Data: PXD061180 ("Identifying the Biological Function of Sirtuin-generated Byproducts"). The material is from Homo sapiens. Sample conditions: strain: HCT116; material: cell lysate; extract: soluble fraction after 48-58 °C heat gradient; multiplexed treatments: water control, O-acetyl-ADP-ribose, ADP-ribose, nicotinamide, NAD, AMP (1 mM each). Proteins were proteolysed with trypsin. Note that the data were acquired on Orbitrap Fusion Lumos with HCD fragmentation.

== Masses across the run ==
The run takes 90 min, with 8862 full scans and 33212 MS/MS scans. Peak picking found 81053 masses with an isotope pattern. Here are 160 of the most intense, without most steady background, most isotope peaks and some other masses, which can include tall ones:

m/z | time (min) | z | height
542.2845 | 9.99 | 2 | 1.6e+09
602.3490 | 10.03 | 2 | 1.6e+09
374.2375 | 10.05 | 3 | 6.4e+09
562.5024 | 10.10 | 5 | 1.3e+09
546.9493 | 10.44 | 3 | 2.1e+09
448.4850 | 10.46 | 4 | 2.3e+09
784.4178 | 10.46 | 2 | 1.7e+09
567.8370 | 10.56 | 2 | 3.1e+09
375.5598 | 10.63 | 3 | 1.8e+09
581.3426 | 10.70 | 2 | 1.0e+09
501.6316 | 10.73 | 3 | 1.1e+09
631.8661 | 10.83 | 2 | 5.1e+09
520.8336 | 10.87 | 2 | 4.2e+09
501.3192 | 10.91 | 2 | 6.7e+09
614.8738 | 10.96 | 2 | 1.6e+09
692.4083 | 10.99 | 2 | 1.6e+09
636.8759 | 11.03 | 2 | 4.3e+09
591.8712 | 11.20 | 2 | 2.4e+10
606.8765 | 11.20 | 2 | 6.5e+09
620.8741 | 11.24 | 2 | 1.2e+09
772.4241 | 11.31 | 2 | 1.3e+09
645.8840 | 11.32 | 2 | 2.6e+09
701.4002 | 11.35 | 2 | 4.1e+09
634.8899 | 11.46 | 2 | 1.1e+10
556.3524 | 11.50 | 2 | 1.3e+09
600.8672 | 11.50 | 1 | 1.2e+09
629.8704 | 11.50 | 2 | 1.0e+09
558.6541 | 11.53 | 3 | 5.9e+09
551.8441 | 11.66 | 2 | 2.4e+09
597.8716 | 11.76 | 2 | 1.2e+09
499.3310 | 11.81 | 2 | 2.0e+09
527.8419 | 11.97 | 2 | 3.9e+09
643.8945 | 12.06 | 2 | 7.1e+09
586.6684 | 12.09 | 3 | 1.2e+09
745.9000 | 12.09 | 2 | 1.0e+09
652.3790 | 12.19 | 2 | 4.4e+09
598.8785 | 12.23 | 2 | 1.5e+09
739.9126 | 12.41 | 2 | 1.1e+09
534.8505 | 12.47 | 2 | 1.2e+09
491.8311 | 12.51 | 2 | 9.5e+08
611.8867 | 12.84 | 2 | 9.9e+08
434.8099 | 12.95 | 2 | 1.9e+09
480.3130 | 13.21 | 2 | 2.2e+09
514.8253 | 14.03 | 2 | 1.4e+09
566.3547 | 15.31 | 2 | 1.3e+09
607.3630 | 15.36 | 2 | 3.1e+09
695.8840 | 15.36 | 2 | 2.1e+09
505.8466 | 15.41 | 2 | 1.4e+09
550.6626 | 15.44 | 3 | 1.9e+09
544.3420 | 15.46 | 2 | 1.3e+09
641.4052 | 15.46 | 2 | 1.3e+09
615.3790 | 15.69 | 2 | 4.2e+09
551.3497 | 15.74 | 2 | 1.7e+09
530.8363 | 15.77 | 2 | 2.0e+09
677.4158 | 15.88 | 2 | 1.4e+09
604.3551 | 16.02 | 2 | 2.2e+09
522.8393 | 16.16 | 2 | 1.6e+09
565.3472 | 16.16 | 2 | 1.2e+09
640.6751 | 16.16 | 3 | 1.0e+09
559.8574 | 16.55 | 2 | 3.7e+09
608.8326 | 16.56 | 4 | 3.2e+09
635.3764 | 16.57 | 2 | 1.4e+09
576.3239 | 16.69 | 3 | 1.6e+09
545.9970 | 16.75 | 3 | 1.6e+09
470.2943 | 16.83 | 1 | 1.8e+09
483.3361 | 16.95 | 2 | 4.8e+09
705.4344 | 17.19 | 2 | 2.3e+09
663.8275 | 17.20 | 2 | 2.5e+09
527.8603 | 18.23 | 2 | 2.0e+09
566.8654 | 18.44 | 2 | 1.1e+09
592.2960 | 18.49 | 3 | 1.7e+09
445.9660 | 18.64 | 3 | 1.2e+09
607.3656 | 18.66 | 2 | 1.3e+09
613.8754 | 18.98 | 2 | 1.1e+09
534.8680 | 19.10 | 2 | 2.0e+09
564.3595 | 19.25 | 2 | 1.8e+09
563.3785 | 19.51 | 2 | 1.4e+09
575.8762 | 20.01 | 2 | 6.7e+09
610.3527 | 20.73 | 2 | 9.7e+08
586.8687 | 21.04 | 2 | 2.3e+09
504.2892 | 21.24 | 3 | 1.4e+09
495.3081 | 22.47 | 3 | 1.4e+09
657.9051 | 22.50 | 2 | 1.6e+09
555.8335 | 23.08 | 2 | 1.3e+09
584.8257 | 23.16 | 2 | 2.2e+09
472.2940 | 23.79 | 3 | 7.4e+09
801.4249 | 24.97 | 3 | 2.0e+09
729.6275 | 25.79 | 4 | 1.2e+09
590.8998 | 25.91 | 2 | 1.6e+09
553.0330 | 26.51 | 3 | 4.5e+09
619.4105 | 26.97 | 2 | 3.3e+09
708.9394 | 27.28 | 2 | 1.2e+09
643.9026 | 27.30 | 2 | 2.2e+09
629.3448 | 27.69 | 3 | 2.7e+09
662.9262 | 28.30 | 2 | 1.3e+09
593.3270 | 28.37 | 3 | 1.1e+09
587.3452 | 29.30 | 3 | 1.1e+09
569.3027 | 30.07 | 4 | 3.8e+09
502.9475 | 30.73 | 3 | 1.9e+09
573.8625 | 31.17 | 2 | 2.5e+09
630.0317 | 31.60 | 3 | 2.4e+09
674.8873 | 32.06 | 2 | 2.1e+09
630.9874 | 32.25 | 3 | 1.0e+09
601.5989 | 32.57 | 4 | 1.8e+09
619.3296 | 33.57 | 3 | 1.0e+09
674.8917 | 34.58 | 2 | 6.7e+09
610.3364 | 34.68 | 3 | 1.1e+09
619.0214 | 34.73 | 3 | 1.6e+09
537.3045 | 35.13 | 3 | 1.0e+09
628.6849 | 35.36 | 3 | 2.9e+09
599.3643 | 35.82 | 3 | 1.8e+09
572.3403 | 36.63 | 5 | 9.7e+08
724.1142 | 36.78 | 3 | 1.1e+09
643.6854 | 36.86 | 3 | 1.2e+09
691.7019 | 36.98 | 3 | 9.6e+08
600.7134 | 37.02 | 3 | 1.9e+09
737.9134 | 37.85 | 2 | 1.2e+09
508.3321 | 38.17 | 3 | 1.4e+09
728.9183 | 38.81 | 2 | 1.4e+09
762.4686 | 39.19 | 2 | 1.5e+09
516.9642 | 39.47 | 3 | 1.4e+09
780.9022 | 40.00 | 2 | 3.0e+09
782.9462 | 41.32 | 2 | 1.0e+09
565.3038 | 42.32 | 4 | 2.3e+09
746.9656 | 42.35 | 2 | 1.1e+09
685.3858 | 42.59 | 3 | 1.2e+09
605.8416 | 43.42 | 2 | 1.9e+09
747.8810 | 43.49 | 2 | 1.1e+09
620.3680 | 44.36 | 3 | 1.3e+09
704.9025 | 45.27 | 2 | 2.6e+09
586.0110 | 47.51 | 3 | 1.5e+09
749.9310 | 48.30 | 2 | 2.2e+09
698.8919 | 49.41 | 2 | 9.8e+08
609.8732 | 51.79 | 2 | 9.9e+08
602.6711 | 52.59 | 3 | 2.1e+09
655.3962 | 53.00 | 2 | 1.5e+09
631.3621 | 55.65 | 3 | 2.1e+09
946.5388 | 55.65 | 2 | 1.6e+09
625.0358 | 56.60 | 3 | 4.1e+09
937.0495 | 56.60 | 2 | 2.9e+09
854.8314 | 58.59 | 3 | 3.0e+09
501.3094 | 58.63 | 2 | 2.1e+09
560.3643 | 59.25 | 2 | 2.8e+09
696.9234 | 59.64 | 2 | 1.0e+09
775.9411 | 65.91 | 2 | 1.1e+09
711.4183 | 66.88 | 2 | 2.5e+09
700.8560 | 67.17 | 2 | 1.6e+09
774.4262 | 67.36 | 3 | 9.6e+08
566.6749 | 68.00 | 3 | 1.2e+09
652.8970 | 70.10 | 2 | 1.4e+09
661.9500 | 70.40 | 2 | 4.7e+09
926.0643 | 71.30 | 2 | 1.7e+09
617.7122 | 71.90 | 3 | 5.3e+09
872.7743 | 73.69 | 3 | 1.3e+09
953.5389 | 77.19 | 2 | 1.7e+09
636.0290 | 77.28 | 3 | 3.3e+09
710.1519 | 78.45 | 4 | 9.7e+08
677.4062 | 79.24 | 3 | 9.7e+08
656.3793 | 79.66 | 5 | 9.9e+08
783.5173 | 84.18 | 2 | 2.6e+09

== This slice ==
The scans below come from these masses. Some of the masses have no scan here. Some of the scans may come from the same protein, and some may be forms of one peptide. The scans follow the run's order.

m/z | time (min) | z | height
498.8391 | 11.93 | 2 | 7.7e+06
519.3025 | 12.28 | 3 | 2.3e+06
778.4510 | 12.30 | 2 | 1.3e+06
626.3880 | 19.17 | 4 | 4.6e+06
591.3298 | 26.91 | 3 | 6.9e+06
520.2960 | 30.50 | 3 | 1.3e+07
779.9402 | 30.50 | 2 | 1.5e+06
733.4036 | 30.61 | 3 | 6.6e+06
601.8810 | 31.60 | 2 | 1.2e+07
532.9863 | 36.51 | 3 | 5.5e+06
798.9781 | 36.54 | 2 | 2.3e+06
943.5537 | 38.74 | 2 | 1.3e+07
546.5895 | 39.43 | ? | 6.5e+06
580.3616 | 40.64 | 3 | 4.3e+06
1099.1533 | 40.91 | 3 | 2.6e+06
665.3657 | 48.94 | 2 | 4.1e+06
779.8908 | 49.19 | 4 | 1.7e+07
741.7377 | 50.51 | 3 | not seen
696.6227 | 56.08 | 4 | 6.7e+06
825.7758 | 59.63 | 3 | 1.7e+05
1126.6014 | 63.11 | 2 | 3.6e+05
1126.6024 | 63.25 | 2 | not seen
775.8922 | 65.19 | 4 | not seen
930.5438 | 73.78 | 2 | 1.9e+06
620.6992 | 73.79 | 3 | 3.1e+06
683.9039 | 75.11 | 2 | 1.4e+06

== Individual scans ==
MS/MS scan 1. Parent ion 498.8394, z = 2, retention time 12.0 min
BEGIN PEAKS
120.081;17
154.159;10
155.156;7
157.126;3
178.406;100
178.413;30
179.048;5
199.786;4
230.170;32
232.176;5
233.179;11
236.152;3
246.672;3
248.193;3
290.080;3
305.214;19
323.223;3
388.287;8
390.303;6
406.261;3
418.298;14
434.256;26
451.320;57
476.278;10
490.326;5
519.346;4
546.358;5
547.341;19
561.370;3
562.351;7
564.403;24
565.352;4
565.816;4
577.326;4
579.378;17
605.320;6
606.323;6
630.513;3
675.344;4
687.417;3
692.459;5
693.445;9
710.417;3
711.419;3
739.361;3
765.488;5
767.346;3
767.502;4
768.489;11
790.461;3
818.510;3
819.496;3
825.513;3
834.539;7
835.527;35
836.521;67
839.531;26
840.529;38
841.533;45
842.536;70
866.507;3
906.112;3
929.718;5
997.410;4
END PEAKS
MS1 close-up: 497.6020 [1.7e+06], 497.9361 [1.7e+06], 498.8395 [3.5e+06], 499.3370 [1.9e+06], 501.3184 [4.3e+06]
Top candidate: none found

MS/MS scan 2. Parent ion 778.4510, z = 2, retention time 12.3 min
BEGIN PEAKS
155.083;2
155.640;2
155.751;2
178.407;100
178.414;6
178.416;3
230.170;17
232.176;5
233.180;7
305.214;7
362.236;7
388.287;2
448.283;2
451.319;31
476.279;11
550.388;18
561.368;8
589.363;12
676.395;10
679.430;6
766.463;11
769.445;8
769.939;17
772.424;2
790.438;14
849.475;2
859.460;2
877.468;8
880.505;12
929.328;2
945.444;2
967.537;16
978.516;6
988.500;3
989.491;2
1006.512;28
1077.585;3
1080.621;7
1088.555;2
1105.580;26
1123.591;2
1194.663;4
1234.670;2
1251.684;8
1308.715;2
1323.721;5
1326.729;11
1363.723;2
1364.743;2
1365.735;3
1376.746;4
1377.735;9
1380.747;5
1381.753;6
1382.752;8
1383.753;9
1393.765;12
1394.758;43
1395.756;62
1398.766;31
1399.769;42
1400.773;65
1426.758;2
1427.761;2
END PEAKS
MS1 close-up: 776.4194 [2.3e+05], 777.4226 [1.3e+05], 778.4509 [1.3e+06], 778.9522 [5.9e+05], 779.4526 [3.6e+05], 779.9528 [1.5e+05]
Top candidate: (tmtpro)-GNLSNSEVK(tmtpro) (99%)
From: Tumor necrosis factor alpha-induced protein 2 (TNFAIP2, Q03169)
Interpreted peaks: 451.319 y1; 1006.512 b7; 1105.580 b8; 550.388 y2; 769.939 p-17^2; 967.537 y6; 790.438 b5; 589.363 b3; 880.505 y5; 476.279 b2; 766.463 y4; 676.395 b4; 769.445 p-18^2; 561.368 a3; 877.468 b6; 305.214 intact tag; 362.236 b1; 1080.621 y7; 679.430 y3; 978.516 a7; 1194.663 y8; 1077.585 a8; 988.500 b7-18; 859.460 b6-18; 448.283 a2; 989.491 b7-17; 849.475 a6; 772.424 b5-18; 1088.555 b8-17

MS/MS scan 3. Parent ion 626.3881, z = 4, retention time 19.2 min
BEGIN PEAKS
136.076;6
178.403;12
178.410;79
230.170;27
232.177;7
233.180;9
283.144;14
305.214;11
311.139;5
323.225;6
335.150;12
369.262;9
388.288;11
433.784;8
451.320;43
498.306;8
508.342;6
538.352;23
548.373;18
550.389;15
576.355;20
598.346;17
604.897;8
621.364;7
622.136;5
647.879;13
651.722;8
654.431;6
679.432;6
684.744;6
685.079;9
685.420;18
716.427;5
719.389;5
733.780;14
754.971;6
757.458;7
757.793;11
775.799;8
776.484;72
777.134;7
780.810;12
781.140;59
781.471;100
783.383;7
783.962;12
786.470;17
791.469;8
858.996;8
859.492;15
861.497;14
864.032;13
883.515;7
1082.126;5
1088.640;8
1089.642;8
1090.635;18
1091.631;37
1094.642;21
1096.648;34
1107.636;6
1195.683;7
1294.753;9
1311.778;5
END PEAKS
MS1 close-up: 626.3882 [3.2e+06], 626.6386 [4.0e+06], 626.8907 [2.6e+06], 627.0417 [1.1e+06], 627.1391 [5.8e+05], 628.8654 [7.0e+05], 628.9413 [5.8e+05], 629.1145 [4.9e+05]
Top candidate: (tmtpro)-K(tmtpro)EEAEVK(tmtpro)PEVK(tmtpro) (99%)
From: Eukaryotic translation initiation factor 3 subunit J (EIF3J, O75822)
Interpreted peaks: 776.484 y4; 451.320 y1; 576.355 b7^3; 685.420 b10^3 2nd isotope; 598.346 b5^2; 550.389 y2; 647.879 b6^2; 864.032 b7^2; 305.214 intact tag; 685.079 b10^3 isotope; 369.262 b1^2; 1294.753 b6; 498.306 b3^2; 604.897 y5^2; 651.722 b9^3; 433.784 b2^2; 1195.683 b5; 883.515 y10^2; 654.431 y6^2; 679.432 y3; 684.744 b10^3; 622.136 p-17^4

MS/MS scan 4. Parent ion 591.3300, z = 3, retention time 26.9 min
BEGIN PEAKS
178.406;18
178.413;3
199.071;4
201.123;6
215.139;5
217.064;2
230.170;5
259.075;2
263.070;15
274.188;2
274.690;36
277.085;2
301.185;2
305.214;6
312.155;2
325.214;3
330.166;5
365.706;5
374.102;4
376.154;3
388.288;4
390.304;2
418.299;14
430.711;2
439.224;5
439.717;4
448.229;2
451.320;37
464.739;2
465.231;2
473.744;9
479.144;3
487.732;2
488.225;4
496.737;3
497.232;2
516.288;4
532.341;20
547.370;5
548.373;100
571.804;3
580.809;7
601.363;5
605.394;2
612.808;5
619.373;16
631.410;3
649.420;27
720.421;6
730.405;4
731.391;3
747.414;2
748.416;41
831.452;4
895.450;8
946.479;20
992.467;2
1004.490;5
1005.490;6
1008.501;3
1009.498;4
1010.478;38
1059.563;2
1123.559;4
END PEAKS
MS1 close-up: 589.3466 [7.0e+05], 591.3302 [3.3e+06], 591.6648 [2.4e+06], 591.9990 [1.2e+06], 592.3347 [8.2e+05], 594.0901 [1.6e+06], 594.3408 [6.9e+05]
Top candidate: (tmtpro)-LNSEM(ox)DITPK(tmtpro) (99%)
From: Myoferlin (MYOF, Q9NZM1)
Interpreted peaks: 548.373 y2; 748.416 b4; 1010.478 b6; 451.320 y1; 274.690 y2^2; 649.420 y3; 532.341 b2; 946.479 b6-64; 619.373 b3; 263.070 internal-M(ox)D; 418.299 b1; 895.450 b5; 720.421 a4; 305.214 intact tag; 215.139 internal-IT; 330.166 internal-DIT; 601.363 b3-18; 831.452 b5-64; 1123.559 b7; 730.405 b4-18; 631.410 y3-18; 325.214 y3^2; 731.391 b4-17; 376.154 internal-M(ox)DI; 479.144 internal-SEM(ox)D; 390.304 a1; 259.075 internal-EM(ox)-18; 312.155 internal-DIT-18; 992.467 b6-18; 1059.563 b7-64; 277.085 internal-EM(ox)

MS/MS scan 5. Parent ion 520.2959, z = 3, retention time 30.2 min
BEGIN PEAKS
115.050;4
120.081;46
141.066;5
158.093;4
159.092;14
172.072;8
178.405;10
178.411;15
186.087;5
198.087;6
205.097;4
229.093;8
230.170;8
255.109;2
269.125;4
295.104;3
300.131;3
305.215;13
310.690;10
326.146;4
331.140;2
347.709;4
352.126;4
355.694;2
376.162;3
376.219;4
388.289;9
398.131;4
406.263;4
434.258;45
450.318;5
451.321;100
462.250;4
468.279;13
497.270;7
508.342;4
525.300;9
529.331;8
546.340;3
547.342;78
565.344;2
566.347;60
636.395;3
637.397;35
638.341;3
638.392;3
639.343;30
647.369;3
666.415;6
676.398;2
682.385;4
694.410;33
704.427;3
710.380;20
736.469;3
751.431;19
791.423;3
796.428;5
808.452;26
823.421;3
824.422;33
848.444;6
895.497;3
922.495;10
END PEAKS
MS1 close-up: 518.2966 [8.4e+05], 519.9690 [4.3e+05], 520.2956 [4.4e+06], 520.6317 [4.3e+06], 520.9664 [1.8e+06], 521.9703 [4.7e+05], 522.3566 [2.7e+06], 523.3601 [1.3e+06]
Top candidate: (tmtpro)-EIFGGNADK(tmtpro) (99%)
From: Myoferlin (MYOF, Q9NZM1)
Interpreted peaks: 451.321 y1; 547.342 b2; 566.347 y2; 120.081 imm F; 434.258 b1; 694.410 b3; 808.452 b5; 751.431 b4; 305.215 intact tag; 922.495 b6; 172.072 internal-GN; 229.093 internal-GGN; 529.331 b2-18; 666.415 a3; 848.444 y6-17; 186.087 internal-NA; 406.263 a1; 376.219 y4^2; 205.097 internal-FG; 158.093 internal-NA-28; 115.050 internal-GG; 791.423 y5-17; 376.162 internal-FGGN; 300.131 internal-GGNA; 676.398 b3-18

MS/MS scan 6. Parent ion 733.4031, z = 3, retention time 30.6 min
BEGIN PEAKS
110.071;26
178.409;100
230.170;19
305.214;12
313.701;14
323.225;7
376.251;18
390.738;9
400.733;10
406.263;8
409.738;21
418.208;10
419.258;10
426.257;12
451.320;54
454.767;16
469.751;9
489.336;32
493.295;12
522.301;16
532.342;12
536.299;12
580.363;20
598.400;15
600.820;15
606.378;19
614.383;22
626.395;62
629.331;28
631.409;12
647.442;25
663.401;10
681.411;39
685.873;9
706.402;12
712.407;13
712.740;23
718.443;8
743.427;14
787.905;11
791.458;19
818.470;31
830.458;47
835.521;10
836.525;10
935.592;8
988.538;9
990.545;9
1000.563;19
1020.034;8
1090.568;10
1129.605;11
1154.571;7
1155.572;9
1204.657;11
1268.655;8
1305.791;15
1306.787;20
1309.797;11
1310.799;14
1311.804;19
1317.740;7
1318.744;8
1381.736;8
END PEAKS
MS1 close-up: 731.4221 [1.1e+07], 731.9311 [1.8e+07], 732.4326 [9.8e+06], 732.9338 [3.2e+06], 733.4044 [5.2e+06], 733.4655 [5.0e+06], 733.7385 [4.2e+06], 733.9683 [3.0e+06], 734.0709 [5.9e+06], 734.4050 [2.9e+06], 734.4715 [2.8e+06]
Top candidate: (tmtpro)-TSIGQM(ox)TDLIHTEK(tmtpro) (99%)
From: Prolyl 4-hydroxylase subunit alpha-1 (P4HA1, P13674)
Interpreted peaks: 451.320 y1; 681.411 y3; 818.470 y4; 110.071 imm H; 409.738 y4^2; 580.363 y2; 606.378 b3; 791.458 b5; 493.295 b2; 305.214 intact tag; 787.905 y11-18^2; 663.401 b4; 400.733 y4-18^2; 1090.568 b8-64; 1155.572 b8 isotope; 406.263 b1; 1154.571 b8

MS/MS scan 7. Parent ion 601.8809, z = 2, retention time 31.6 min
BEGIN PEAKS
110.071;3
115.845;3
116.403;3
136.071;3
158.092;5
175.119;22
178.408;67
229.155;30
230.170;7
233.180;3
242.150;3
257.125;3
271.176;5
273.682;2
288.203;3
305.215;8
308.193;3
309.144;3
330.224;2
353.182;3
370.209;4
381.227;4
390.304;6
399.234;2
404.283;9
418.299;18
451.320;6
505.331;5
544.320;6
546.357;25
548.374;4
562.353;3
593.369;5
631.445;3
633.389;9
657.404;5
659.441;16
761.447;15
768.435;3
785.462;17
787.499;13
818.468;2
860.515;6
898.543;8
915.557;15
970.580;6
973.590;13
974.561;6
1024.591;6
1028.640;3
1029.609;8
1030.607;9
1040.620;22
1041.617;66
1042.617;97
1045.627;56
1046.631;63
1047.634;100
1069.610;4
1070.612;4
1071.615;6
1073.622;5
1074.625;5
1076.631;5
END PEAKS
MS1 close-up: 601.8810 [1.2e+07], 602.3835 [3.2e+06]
Top candidate: (tmtpro)-IQIQQLR (99%)
From: Envoplakin (EVPL, Q92817)
Interpreted peaks: 546.357 b2; 175.119 y1; 418.299 b1; 785.462 y6; 659.441 b3; 915.557 b5; 787.499 b4; 305.215 intact tag; 390.304 a1; 544.320 y4; 158.092 y1-17; 657.404 y5; 271.176 y2-17; 593.369 p-17^2; 370.209 internal-QIQ; 288.203 y2; 631.445 a3; 1028.640 b6; 768.435 y6-17; 399.234 y3-17

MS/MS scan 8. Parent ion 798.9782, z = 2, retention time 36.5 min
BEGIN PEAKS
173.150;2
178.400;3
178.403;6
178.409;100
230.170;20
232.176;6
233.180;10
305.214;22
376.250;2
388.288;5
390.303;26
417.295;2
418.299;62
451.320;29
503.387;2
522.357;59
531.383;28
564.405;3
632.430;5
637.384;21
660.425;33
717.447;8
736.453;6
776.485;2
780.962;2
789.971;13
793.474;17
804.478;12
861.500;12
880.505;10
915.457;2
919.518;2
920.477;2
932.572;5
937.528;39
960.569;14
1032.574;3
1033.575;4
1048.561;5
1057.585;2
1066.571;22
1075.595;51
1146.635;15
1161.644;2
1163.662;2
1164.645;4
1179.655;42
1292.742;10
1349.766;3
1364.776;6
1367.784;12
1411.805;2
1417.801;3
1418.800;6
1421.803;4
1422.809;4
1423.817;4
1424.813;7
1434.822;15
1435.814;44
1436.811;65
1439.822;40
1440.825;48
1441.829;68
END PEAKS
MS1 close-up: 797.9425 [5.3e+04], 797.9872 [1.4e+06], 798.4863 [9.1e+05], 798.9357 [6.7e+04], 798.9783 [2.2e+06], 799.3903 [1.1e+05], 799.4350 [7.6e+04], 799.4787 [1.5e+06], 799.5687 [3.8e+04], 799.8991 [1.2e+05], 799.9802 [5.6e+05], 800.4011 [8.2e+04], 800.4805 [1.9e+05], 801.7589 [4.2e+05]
Top candidate: (tmtpro)-ILEGSGVDAK(tmtpro) (99%)
From: TRPM8 channel-associated factor 1 (TCAF1, Q9Y4C2)
Interpreted peaks: 418.299 b1; 522.357 y2; 1075.595 b8; 1179.655 y9; 937.528 y7; 660.425 b3; 451.320 y1; 531.383 b2; 390.303 a1; 305.214 intact tag; 1066.571 y8; 637.384 y3; 793.474 y5; 1146.635 b9; 960.569 b7; 789.971 p-18^2; 861.500 b6; 804.478 b5; 880.505 y6; 717.447 b4; 736.453 y4; 1048.561 y8-18; 932.572 a7; 632.430 a3; 919.518 y7-18; 776.485 a5; 1057.585 b8-18; 1161.644 y9-18; 503.387 a2

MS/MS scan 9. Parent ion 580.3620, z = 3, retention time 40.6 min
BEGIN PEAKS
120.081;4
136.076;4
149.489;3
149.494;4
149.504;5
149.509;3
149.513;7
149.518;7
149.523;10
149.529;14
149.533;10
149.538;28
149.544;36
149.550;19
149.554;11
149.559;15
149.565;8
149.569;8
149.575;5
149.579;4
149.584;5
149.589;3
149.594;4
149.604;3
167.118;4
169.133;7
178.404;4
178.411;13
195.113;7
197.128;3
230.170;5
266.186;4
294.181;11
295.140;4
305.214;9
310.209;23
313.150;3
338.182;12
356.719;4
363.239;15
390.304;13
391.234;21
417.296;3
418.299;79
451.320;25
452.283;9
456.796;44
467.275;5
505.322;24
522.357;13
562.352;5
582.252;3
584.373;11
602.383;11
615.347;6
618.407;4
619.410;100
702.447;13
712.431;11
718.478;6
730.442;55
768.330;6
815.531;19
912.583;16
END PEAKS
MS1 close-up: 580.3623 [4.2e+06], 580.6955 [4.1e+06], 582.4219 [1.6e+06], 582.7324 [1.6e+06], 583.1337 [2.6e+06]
Top candidate: (tmtpro)-IPSQPPPVPAK(tmtpro) (99%)
From: SAM and SH3 domain-containing protein 1 (SASH1, O94885)
Interpreted peaks: 619.410 y3; 418.299 b1; 730.442 b4; 456.796 y6^2; 451.320 y1; 505.322 y7^2; 310.209 y3^2; 391.234 internal-PPPV; 815.531 y5; 912.583 y6; 390.304 a1; 702.447 a4; 522.357 y2; 584.373 b3-18; 294.181 internal-PPV; 602.383 b3; 712.431 b4-18; 305.214 intact tag; 195.113 internal-PP; 169.133 internal-PV-28; 718.478 y4; 295.140 internal-PSQ-18; 167.118 internal-PP-28; 313.150 internal-PSQ; 197.128 internal-PV

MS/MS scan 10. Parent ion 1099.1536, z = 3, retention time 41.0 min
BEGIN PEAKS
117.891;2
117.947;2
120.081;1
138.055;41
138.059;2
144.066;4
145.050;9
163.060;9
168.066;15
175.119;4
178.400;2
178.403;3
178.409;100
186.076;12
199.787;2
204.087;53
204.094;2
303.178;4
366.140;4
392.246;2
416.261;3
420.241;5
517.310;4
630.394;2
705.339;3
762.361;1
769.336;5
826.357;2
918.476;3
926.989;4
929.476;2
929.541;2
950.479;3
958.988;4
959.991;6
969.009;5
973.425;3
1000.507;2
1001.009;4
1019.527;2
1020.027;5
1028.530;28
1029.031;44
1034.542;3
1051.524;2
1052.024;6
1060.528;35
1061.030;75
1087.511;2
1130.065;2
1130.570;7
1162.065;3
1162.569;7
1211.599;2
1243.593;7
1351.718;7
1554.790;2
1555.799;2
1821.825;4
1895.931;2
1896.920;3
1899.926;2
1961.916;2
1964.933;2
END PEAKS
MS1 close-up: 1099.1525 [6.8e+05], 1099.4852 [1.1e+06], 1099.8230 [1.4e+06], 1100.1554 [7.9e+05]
Top candidate: (tmtpro)-DM(ox)SDGFISN(HexNAc2Hex6)LTIQR (90%)
From: Prolyl 4-hydroxylase subunit alpha-1 (P4HA1, P13674)
Interpreted peaks: 1061.030 Y1^2 isotope; 204.087 HexNAc oxonium; 138.055 HexNAc fragment oxonium; 1060.528 Y1^2; 168.066 HexNAc-2H2O oxonium; 186.076 HexNAc-H2O oxonium; 1162.569 Y2^2 isotope; 769.336 b4; 420.241 b1; 144.066 HexNAc fragment oxonium; 958.988 Y0^2; 175.119 y1; 366.140 HexHexNAc oxonium; 303.178 y2; 517.310 y4; 705.339 b4-64; 1162.065 Y2^2; 973.425 b6; 416.261 y3; 826.357 b5; 392.246 a1; 630.394 y5; 762.361 b5-64; 120.081 imm F

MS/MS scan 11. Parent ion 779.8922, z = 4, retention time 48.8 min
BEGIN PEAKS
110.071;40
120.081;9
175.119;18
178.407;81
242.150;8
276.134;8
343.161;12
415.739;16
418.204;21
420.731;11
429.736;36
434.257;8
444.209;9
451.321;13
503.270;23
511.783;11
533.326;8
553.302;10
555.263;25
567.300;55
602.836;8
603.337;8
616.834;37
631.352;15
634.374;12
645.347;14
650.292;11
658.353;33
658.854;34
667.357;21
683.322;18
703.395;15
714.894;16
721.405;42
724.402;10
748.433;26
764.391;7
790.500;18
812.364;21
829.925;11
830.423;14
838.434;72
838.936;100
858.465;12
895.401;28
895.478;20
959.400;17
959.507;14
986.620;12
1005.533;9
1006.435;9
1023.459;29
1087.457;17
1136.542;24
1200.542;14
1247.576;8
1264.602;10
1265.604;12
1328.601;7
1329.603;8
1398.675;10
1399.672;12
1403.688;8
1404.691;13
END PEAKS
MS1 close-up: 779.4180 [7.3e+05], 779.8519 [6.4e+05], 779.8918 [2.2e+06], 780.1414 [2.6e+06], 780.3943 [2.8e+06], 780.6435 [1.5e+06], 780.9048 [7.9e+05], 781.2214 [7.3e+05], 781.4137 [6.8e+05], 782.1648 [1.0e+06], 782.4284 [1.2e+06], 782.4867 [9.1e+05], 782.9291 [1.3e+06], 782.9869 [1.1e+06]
Top candidate: (tmtpro)-EVTSHFQVTLNDIQLQM(ox)EQHNER (99%)
From: Alpha-taxilin (TXLNA, P40222)
Interpreted peaks: 838.936 b12^2 isotope; 838.434 b12^2; 567.300 b7^2; 721.405 b4; 110.071 imm H; 616.834 b8^2; 429.736 b5^2; 658.854 b9-18^2 isotope; 658.353 b9-18^2; 1023.459 y8-64; 895.401 y7-64; 555.263 y4; 1136.542 y9-64; 503.270 b6^2; 667.357 b9^2; 812.364 y6; 418.204 y3; 175.119 y1; 683.322 y5; 1087.457 y8; 959.400 y7; 714.894 b10-18^2; 703.395 b4-18; 1200.542 y9; 830.423 b12-17^2 isotope; 343.161 internal-LND; 858.465 b5; 634.374 b3; 1265.604 y10-64 isotope; 829.925 b12-17^2; 420.731 b5-18^2; 1264.602 y10-64; 1398.675 b21-17^2; 1005.533 b6; 120.081 imm F; 444.209 internal-TLND; 1329.603 y10 isotope; 276.134 internal-FQ; 242.150 internal-IQ; 533.326 b2; 434.257 b1; 1328.601 y10

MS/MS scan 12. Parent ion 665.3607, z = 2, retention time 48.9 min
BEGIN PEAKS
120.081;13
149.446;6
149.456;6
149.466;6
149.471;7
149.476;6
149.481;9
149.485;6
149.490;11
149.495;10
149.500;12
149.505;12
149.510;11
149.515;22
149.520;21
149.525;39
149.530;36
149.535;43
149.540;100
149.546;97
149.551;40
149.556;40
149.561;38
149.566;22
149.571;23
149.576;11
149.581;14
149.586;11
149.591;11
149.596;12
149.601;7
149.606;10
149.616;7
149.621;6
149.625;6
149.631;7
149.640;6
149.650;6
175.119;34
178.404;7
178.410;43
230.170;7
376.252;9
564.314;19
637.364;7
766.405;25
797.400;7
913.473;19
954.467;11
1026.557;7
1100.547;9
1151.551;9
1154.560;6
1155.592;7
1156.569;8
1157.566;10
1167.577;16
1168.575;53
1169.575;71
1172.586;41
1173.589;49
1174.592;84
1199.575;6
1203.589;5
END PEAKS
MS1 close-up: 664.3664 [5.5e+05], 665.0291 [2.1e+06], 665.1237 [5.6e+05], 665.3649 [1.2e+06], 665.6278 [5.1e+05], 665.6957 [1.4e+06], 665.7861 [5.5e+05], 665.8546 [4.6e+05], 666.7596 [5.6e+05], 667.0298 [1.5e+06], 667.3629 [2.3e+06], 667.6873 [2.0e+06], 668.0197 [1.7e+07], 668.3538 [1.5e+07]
Top candidate: (tmtpro)-AFNEFLER (90%)
From: Tumor necrosis factor alpha-induced protein 2 (TNFAIP2, Q03169)
Interpreted peaks: 175.119 y1; 766.405 b4; 564.314 y4; 913.473 b5; 120.081 imm F; 954.467 y7; 376.252 b1; 637.364 b3; 1026.557 b6; 1155.592 b7

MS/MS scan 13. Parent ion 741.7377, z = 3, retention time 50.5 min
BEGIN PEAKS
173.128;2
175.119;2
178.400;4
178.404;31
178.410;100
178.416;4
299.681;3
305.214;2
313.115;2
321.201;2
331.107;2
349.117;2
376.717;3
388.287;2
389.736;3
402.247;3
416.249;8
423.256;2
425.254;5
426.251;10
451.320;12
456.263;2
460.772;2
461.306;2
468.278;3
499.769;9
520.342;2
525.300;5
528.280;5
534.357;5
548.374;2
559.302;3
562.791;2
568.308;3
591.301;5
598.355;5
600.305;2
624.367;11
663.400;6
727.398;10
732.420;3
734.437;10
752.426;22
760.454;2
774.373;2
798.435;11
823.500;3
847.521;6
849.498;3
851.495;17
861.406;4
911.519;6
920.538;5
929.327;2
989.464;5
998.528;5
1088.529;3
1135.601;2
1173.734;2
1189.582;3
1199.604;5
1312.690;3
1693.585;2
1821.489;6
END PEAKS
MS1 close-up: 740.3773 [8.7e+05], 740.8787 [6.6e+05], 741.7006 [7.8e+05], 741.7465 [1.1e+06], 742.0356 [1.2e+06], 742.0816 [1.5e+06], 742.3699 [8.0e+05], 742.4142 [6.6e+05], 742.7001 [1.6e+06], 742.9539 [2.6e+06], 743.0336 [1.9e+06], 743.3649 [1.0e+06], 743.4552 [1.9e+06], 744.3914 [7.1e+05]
Top candidate: (tmtpro)-YGVQVM(ox)GSGLLAEM(ox)K(tmtpro) (99%)
From: F-actin-uncapping protein LRRC16A (CARMIL1, Q5VZK9)
Interpreted peaks: 752.426 b4; 851.495 b5; 451.320 y1; 624.367 b3; 798.435 y4; 727.398 y3; 734.437 y4-64; 847.521 y5-64; 663.400 y3-64; 911.519 y5; 534.357 y2-64; 598.355 y2; 1199.604 b9; 525.300 b2; 998.528 b6; 823.500 a5; 468.278 b1; 1312.690 b10; 299.681 y2^2; 456.263 y5^2; 1135.601 b9-64; 349.117 internal-M(ox)GSG; 305.214 intact tag

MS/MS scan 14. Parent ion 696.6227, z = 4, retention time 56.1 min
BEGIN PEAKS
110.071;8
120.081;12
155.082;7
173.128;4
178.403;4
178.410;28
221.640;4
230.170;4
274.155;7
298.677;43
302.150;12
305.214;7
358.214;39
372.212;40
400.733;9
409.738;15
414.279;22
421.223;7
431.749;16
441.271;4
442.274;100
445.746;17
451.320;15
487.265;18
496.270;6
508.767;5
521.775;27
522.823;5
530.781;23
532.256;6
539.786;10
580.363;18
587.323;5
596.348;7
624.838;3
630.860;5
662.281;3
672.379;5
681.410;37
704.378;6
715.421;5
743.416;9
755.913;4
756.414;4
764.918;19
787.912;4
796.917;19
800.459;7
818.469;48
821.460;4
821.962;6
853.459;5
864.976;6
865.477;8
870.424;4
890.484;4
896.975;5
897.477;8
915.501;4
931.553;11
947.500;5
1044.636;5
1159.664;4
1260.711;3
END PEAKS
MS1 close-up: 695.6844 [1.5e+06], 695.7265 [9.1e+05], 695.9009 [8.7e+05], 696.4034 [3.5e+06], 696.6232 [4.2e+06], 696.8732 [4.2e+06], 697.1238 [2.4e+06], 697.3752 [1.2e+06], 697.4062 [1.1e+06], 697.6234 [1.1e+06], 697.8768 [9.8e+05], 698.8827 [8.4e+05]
Compared with scan 6, the neutral mass is about 585.27 Da heavier. The peaks in common include that scan's y1, y2, y3, y4 and y4^2.
Top candidate: (tmtpro)-HPGFFTSIGQM(ox)TDLIHTEK(tmtpro) (99%)
From: Prolyl 4-hydroxylase subunit alpha-1 (P4HA1, P13674)
Interpreted peaks: 442.274 b1; 818.469 y4; 298.677 b3^2; 372.212 b4^2; 681.410 y3; 530.781 b7-18^2; 414.279 a1; 796.917 y11^2; 764.918 y11-64^2; 580.363 y2; 487.265 b6-18^2; 445.746 b5^2; 409.738 y4^2; 451.320 y1; 302.150 internal-PGF; 120.081 imm F; 931.553 y5; 539.786 b7^2; 743.416 b4; 400.733 y4-18^2; 110.071 imm H; 865.477 y13-64^2 isotope; 897.477 y13^2 isotope; 596.348 b3; 155.082 internal-PG; 800.459 y4-18; 305.214 intact tag; 704.378 y9^2; 496.270 b6^2; 864.976 y13-64^2; 821.962 y12-64^2 isotope; 587.323 b8-18^2; 1044.636 y6; 947.500 y14^2; 896.975 y13^2; 853.459 y12^2; 715.421 a4; 630.860 y8^2; 522.823 y6^2; 672.379 y9-64^2; 821.460 y12-64^2; 787.912 y11-18^2; 890.484 b5; 915.501 y14-64^2; 870.424 b13^2; 221.640 b1^2; 1159.664 y7; 1260.711 y8; 624.838 b9^2

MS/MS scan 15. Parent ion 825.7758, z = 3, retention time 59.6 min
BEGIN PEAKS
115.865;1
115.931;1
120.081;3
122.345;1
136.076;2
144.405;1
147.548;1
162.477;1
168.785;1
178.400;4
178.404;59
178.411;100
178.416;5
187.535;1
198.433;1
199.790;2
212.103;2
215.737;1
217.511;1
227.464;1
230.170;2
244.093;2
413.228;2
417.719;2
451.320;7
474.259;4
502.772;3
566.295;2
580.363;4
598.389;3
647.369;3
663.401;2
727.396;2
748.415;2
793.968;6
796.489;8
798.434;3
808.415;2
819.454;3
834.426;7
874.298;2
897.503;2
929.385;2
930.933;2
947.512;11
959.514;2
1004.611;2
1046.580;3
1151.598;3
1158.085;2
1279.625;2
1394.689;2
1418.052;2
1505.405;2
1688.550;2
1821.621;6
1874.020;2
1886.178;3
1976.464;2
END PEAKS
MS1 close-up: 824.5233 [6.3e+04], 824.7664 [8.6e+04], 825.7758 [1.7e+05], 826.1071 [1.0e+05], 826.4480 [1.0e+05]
Top candidate: (tmtpro)-N(deam)NITAQGFQDIAVAM(ox)EK(tmtpro) (50%) or (tmtpro)-NN(deam)ITAQGFQDIAVAM(ox)EK(tmtpro) (40%)
From: F-actin-uncapping protein LRRC16A (CARMIL1, Q5VZK9)
Interpreted peaks, taking the likeliest candidate: 947.512 b6; 451.320 y1; 580.363 y2; 647.369 b3; 798.434 y4; 819.454 b5; 120.081 imm F; 1151.598 b8; 1394.689 b10; 663.401 y3-64; 748.415 b4; 727.396 y3; 897.503 y5

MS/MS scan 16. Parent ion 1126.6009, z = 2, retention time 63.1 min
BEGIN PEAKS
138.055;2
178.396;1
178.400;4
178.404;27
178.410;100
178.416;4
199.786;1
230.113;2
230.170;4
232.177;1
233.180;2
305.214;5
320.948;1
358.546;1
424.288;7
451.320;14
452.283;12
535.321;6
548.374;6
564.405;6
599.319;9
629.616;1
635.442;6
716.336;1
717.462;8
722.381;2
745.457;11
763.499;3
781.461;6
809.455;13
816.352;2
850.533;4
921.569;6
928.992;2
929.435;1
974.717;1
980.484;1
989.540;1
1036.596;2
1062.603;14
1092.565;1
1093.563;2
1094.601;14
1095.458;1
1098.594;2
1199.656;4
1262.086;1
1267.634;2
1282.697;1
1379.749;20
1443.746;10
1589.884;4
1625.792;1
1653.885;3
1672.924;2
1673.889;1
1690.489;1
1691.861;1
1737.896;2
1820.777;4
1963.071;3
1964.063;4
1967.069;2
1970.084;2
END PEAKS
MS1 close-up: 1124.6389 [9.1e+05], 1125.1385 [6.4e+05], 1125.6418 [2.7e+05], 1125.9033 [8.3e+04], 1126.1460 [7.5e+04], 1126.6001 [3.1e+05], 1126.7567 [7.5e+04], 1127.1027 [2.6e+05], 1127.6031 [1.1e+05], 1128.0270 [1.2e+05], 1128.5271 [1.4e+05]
Top candidate: (tmtpro)-FM(ox)PIPM(ox)YDASQALK(tmtpro) (99%)
From: F-actin-uncapping protein LRRC16A (CARMIL1, Q5VZK9)
Interpreted peaks: 1379.749 y10-64; 1094.601 p-64^2; 451.320 y1; 809.455 b4; 452.283 b1; 745.457 b4-64; 1443.746 y10; 599.319 b2; 424.288 a1; 781.461 a4; 635.442 y3; 564.405 y2; 921.569 y6; 535.321 b2-64; 305.214 intact tag; 850.533 y5; 1199.656 y8; 1589.884 y12-64; 1653.885 y12; 763.499 y4; 1036.596 y7; 722.381 y10^2; 1737.896 b13-64; 1267.634 b8-64; 1282.697 y9-64; 989.540 b6-64

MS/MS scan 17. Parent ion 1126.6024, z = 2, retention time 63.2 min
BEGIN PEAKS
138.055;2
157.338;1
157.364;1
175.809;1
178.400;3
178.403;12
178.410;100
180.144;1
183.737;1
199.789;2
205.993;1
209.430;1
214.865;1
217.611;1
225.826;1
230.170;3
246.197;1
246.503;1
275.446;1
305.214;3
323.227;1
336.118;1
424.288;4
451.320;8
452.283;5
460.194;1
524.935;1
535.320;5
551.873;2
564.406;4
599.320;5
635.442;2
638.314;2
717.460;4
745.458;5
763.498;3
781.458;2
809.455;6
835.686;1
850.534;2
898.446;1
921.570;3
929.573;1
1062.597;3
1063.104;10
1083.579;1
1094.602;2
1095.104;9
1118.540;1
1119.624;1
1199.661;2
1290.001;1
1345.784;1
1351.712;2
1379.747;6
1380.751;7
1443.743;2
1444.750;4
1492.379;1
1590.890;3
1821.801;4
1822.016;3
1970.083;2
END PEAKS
The same precursor as scan 16 and at about the same time. Shared peaks include scan 16's y1, y2, y3, y4, y5, y6, y8 and y10.
Top candidate: (tmtpro)-FM(ox)PIPM(ox)YDASQALK(tmtpro) (99%)
From: F-actin-uncapping protein LRRC16A (CARMIL1, Q5VZK9)
Interpreted peaks: 451.320 y1; 1380.751 y10-64 isotope; 1379.747 y10-64; 809.455 b4; 745.458 b4-64; 599.320 b2; 452.283 b1; 535.320 b2-64; 424.288 a1; 1444.750 y10 isotope; 564.406 y2; 921.570 y6; 305.214 intact tag; 763.498 y4; 635.442 y3; 1094.602 p-64^2; 1443.743 y10; 781.458 a4; 850.534 y5; 1199.661 y8

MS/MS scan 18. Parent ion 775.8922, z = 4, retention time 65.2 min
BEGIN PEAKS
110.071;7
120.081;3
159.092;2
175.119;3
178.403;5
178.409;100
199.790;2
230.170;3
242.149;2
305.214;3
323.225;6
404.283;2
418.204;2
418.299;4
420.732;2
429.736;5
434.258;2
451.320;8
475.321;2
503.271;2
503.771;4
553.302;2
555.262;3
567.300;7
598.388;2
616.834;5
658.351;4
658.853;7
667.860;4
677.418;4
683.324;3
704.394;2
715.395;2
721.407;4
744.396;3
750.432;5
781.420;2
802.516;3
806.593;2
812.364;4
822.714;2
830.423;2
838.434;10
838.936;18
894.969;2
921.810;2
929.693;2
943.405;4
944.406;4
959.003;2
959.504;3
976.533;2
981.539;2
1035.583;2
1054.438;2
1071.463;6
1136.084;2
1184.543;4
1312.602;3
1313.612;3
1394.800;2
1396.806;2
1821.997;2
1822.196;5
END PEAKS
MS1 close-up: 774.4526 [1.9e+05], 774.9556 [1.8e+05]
Compared with scan 11, this peptide measures about 16.00 Da lighter. Shared peaks include scan 11's b7^2, b8^2, b12^2, y1, y3, y4, y5 and y6. Shifted by that mass: that scan's y7 to 943.405, y8 to 1071.463, y9 to 1184.543, y10 to 1312.602.
Top candidate: (tmtpro)-EVTSHFQVTLNDIQLQMEQHNER (99%)
From: Alpha-taxilin (TXLNA, P40222)
Interpreted peaks: 838.936 b12^2 isotope; 838.434 b12^2; 110.071 imm H; 567.300 b7^2; 1071.463 y8; 429.736 b5^2; 616.834 b8^2; 1184.543 y9; 944.406 y7 isotope; 943.405 y7; 658.351 b9-18^2; 721.407 b4; 812.364 y6; 959.504 b14^2 isotope; 555.262 y4; 175.119 y1; 1313.612 y10 isotope; 683.324 y5; 120.081 imm F; 305.214 intact tag; 1312.602 y10; 1054.438 y8-17; 715.395 b10-17^2; 503.271 b6^2; 434.258 b1; 959.003 b14^2; 418.204 y3; 420.732 b5-18^2; 894.969 b13^2; 1136.084 b17-18^2

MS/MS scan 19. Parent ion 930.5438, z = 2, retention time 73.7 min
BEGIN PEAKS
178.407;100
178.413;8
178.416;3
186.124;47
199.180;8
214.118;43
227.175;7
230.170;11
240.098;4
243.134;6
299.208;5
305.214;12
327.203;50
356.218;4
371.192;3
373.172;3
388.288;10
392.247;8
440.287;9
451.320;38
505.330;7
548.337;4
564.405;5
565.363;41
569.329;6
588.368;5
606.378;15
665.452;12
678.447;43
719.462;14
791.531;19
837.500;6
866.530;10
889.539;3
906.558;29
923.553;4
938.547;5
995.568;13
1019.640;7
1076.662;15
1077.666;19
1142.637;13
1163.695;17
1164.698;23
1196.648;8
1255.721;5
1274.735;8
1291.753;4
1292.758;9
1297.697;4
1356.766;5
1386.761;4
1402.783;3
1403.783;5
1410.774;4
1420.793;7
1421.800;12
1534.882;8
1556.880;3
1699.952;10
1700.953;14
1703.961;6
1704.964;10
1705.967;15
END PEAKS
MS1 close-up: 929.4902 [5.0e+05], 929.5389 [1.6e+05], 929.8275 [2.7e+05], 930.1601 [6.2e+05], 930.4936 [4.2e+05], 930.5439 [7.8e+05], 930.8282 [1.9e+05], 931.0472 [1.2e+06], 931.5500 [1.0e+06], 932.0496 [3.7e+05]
Top candidate: NVLLEQSGIDILNK(tmtpro) (99%)
From: F-actin-uncapping protein LRRC16A (CARMIL1, Q5VZK9)
Interpreted peaks: 327.203 b3; 186.124 a2; 678.447 y3; 214.118 b2; 565.363 y2; 451.320 y1; 906.558 y5; 1164.698 y8 isotope; 791.531 y4; 1077.666 y7 isotope; 1163.695 y8; 1076.662 y7; 305.214 intact tag; 440.287 b4; 1274.735 y9-17; 199.180 internal-LL-28; 227.175 internal-LL; 1420.793 y10; 1019.640 y6; 243.134 internal-LE; 569.329 b5; 1403.783 y10-18 isotope; 299.208 a3; 1291.753 y9; 548.337 y2-17; 356.218 internal-LLE; 371.192 internal-LEQ; 1402.783 y10-18; 373.172 internal-SGID; 889.539 y5-17

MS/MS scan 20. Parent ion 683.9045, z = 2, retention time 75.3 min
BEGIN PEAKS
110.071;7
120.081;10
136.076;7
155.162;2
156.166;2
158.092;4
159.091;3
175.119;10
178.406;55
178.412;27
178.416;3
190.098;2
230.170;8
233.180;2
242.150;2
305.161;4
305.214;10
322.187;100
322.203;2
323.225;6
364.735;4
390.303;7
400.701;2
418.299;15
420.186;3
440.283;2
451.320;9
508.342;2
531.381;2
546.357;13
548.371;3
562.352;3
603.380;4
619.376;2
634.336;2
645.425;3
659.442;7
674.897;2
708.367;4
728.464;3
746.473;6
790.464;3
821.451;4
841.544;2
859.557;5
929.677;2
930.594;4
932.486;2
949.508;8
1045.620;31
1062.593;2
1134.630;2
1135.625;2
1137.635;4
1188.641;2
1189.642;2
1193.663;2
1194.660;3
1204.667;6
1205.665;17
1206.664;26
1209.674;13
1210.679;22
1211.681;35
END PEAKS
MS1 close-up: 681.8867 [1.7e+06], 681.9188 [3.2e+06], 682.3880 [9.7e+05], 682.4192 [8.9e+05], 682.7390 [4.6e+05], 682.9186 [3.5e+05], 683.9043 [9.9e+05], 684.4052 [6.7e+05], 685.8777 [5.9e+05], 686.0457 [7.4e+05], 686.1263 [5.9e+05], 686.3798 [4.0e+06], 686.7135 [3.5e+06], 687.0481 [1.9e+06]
Top candidate: (tmtpro)-LQLSLADFR (99%)
From: Pescadillo homolog (PES1, O00541)
Interpreted peaks: 322.187 y2; 1045.620 b7; 418.299 b1; 546.357 b2; 120.081 imm F; 305.214 intact tag; 175.119 y1; 949.508 y8; 659.442 b3; 390.303 a1; 746.473 b4; 859.557 b5; 305.161 y2-17; 708.367 y6; 930.594 b6; 158.092 y1-17; 821.451 y7; 420.186 y3-17; 728.464 b4-18; 841.544 b5-18; 674.897 p-18^2; 932.486 y8-17; 242.150 internal-QL

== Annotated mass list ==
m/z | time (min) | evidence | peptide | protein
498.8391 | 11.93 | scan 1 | unassigned | -
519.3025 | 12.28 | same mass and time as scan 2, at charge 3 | (tmtpro)-GNLSNSEVK(tmtpro) | TNFAIP2
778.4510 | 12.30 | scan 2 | (tmtpro)-GNLSNSEVK(tmtpro) | TNFAIP2
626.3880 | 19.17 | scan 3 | (tmtpro)-K(tmtpro)EEAEVK(tmtpro)PEVK(tmtpro) | EIF3J
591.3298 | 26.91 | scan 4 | (tmtpro)-LNSEM(ox)DITPK(tmtpro) | MYOF
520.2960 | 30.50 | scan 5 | (tmtpro)-EIFGGNADK(tmtpro) | MYOF
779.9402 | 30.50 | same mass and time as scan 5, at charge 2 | (tmtpro)-EIFGGNADK(tmtpro) | MYOF
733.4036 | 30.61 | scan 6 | (tmtpro)-TSIGQM(ox)TDLIHTEK(tmtpro) | P4HA1
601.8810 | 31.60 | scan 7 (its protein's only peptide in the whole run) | (tmtpro)-IQIQQLR | EVPL (rests on one peptide)
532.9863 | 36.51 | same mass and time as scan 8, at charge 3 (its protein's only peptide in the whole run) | (tmtpro)-ILEGSGVDAK(tmtpro) | TCAF1 (rests on one peptide)
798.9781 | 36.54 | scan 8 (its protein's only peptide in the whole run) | (tmtpro)-ILEGSGVDAK(tmtpro) | TCAF1 (rests on one peptide)
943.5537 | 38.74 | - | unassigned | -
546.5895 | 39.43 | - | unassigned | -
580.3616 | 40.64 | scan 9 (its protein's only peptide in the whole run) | (tmtpro)-IPSQPPPVPAK(tmtpro) | SASH1 (rests on one peptide)
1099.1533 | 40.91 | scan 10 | (tmtpro)-DM(ox)SDGFISN(HexNAc2Hex6)LTIQR | P4HA1
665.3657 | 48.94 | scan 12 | (tmtpro)-AFNEFLER | TNFAIP2
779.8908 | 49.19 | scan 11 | (tmtpro)-EVTSHFQVTLNDIQLQM(ox)EQHNER | TXLNA
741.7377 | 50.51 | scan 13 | (tmtpro)-YGVQVM(ox)GSGLLAEM(ox)K(tmtpro) | CARMIL1
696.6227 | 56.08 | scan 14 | (tmtpro)-HPGFFTSIGQM(ox)TDLIHTEK(tmtpro) | P4HA1
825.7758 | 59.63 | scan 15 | (tmtpro)-N(deam)NITAQGFQDIAVAM(ox)EK(tmtpro) (site uncertain) | CARMIL1
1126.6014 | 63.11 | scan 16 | (tmtpro)-FM(ox)PIPM(ox)YDASQALK(tmtpro) | CARMIL1
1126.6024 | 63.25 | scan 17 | (tmtpro)-FM(ox)PIPM(ox)YDASQALK(tmtpro) | CARMIL1
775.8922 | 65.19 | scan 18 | (tmtpro)-EVTSHFQVTLNDIQLQMEQHNER | TXLNA
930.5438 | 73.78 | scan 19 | NVLLEQSGIDILNK(tmtpro) | CARMIL1
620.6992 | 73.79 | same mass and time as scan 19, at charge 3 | NVLLEQSGIDILNK(tmtpro) | CARMIL1
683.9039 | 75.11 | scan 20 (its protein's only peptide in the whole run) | (tmtpro)-LQLSLADFR | PES1 (rests on one peptide)

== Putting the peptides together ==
- Scans 2 and 12: 2 peptides of Tumor necrosis factor alpha-induced protein 2 (TNFAIP2, Q03169). These scans cover residues 404-411 and 620-628 of its 654 residues.
- Scans 4 and 5: 2 peptides of Myoferlin (MYOF, Q9NZM1). These scans cover residues 383-391 and 1238-1247 of its 2061 residues.
- Scans 6, 10 and 14: 3 peptides of Prolyl 4-hydroxylase subunit alpha-1 (P4HA1, P13674). These scans cover residues 18-36 and 105-118 of its 534 residues.
- Scans 13, 15, 16, 17 and 19: 4 peptides of F-actin-uncapping protein LRRC16A (CARMIL1, Q5VZK9). These scans cover residues 609-625, 631-644, 820-833 and 1158-1172 of its 1371 residues.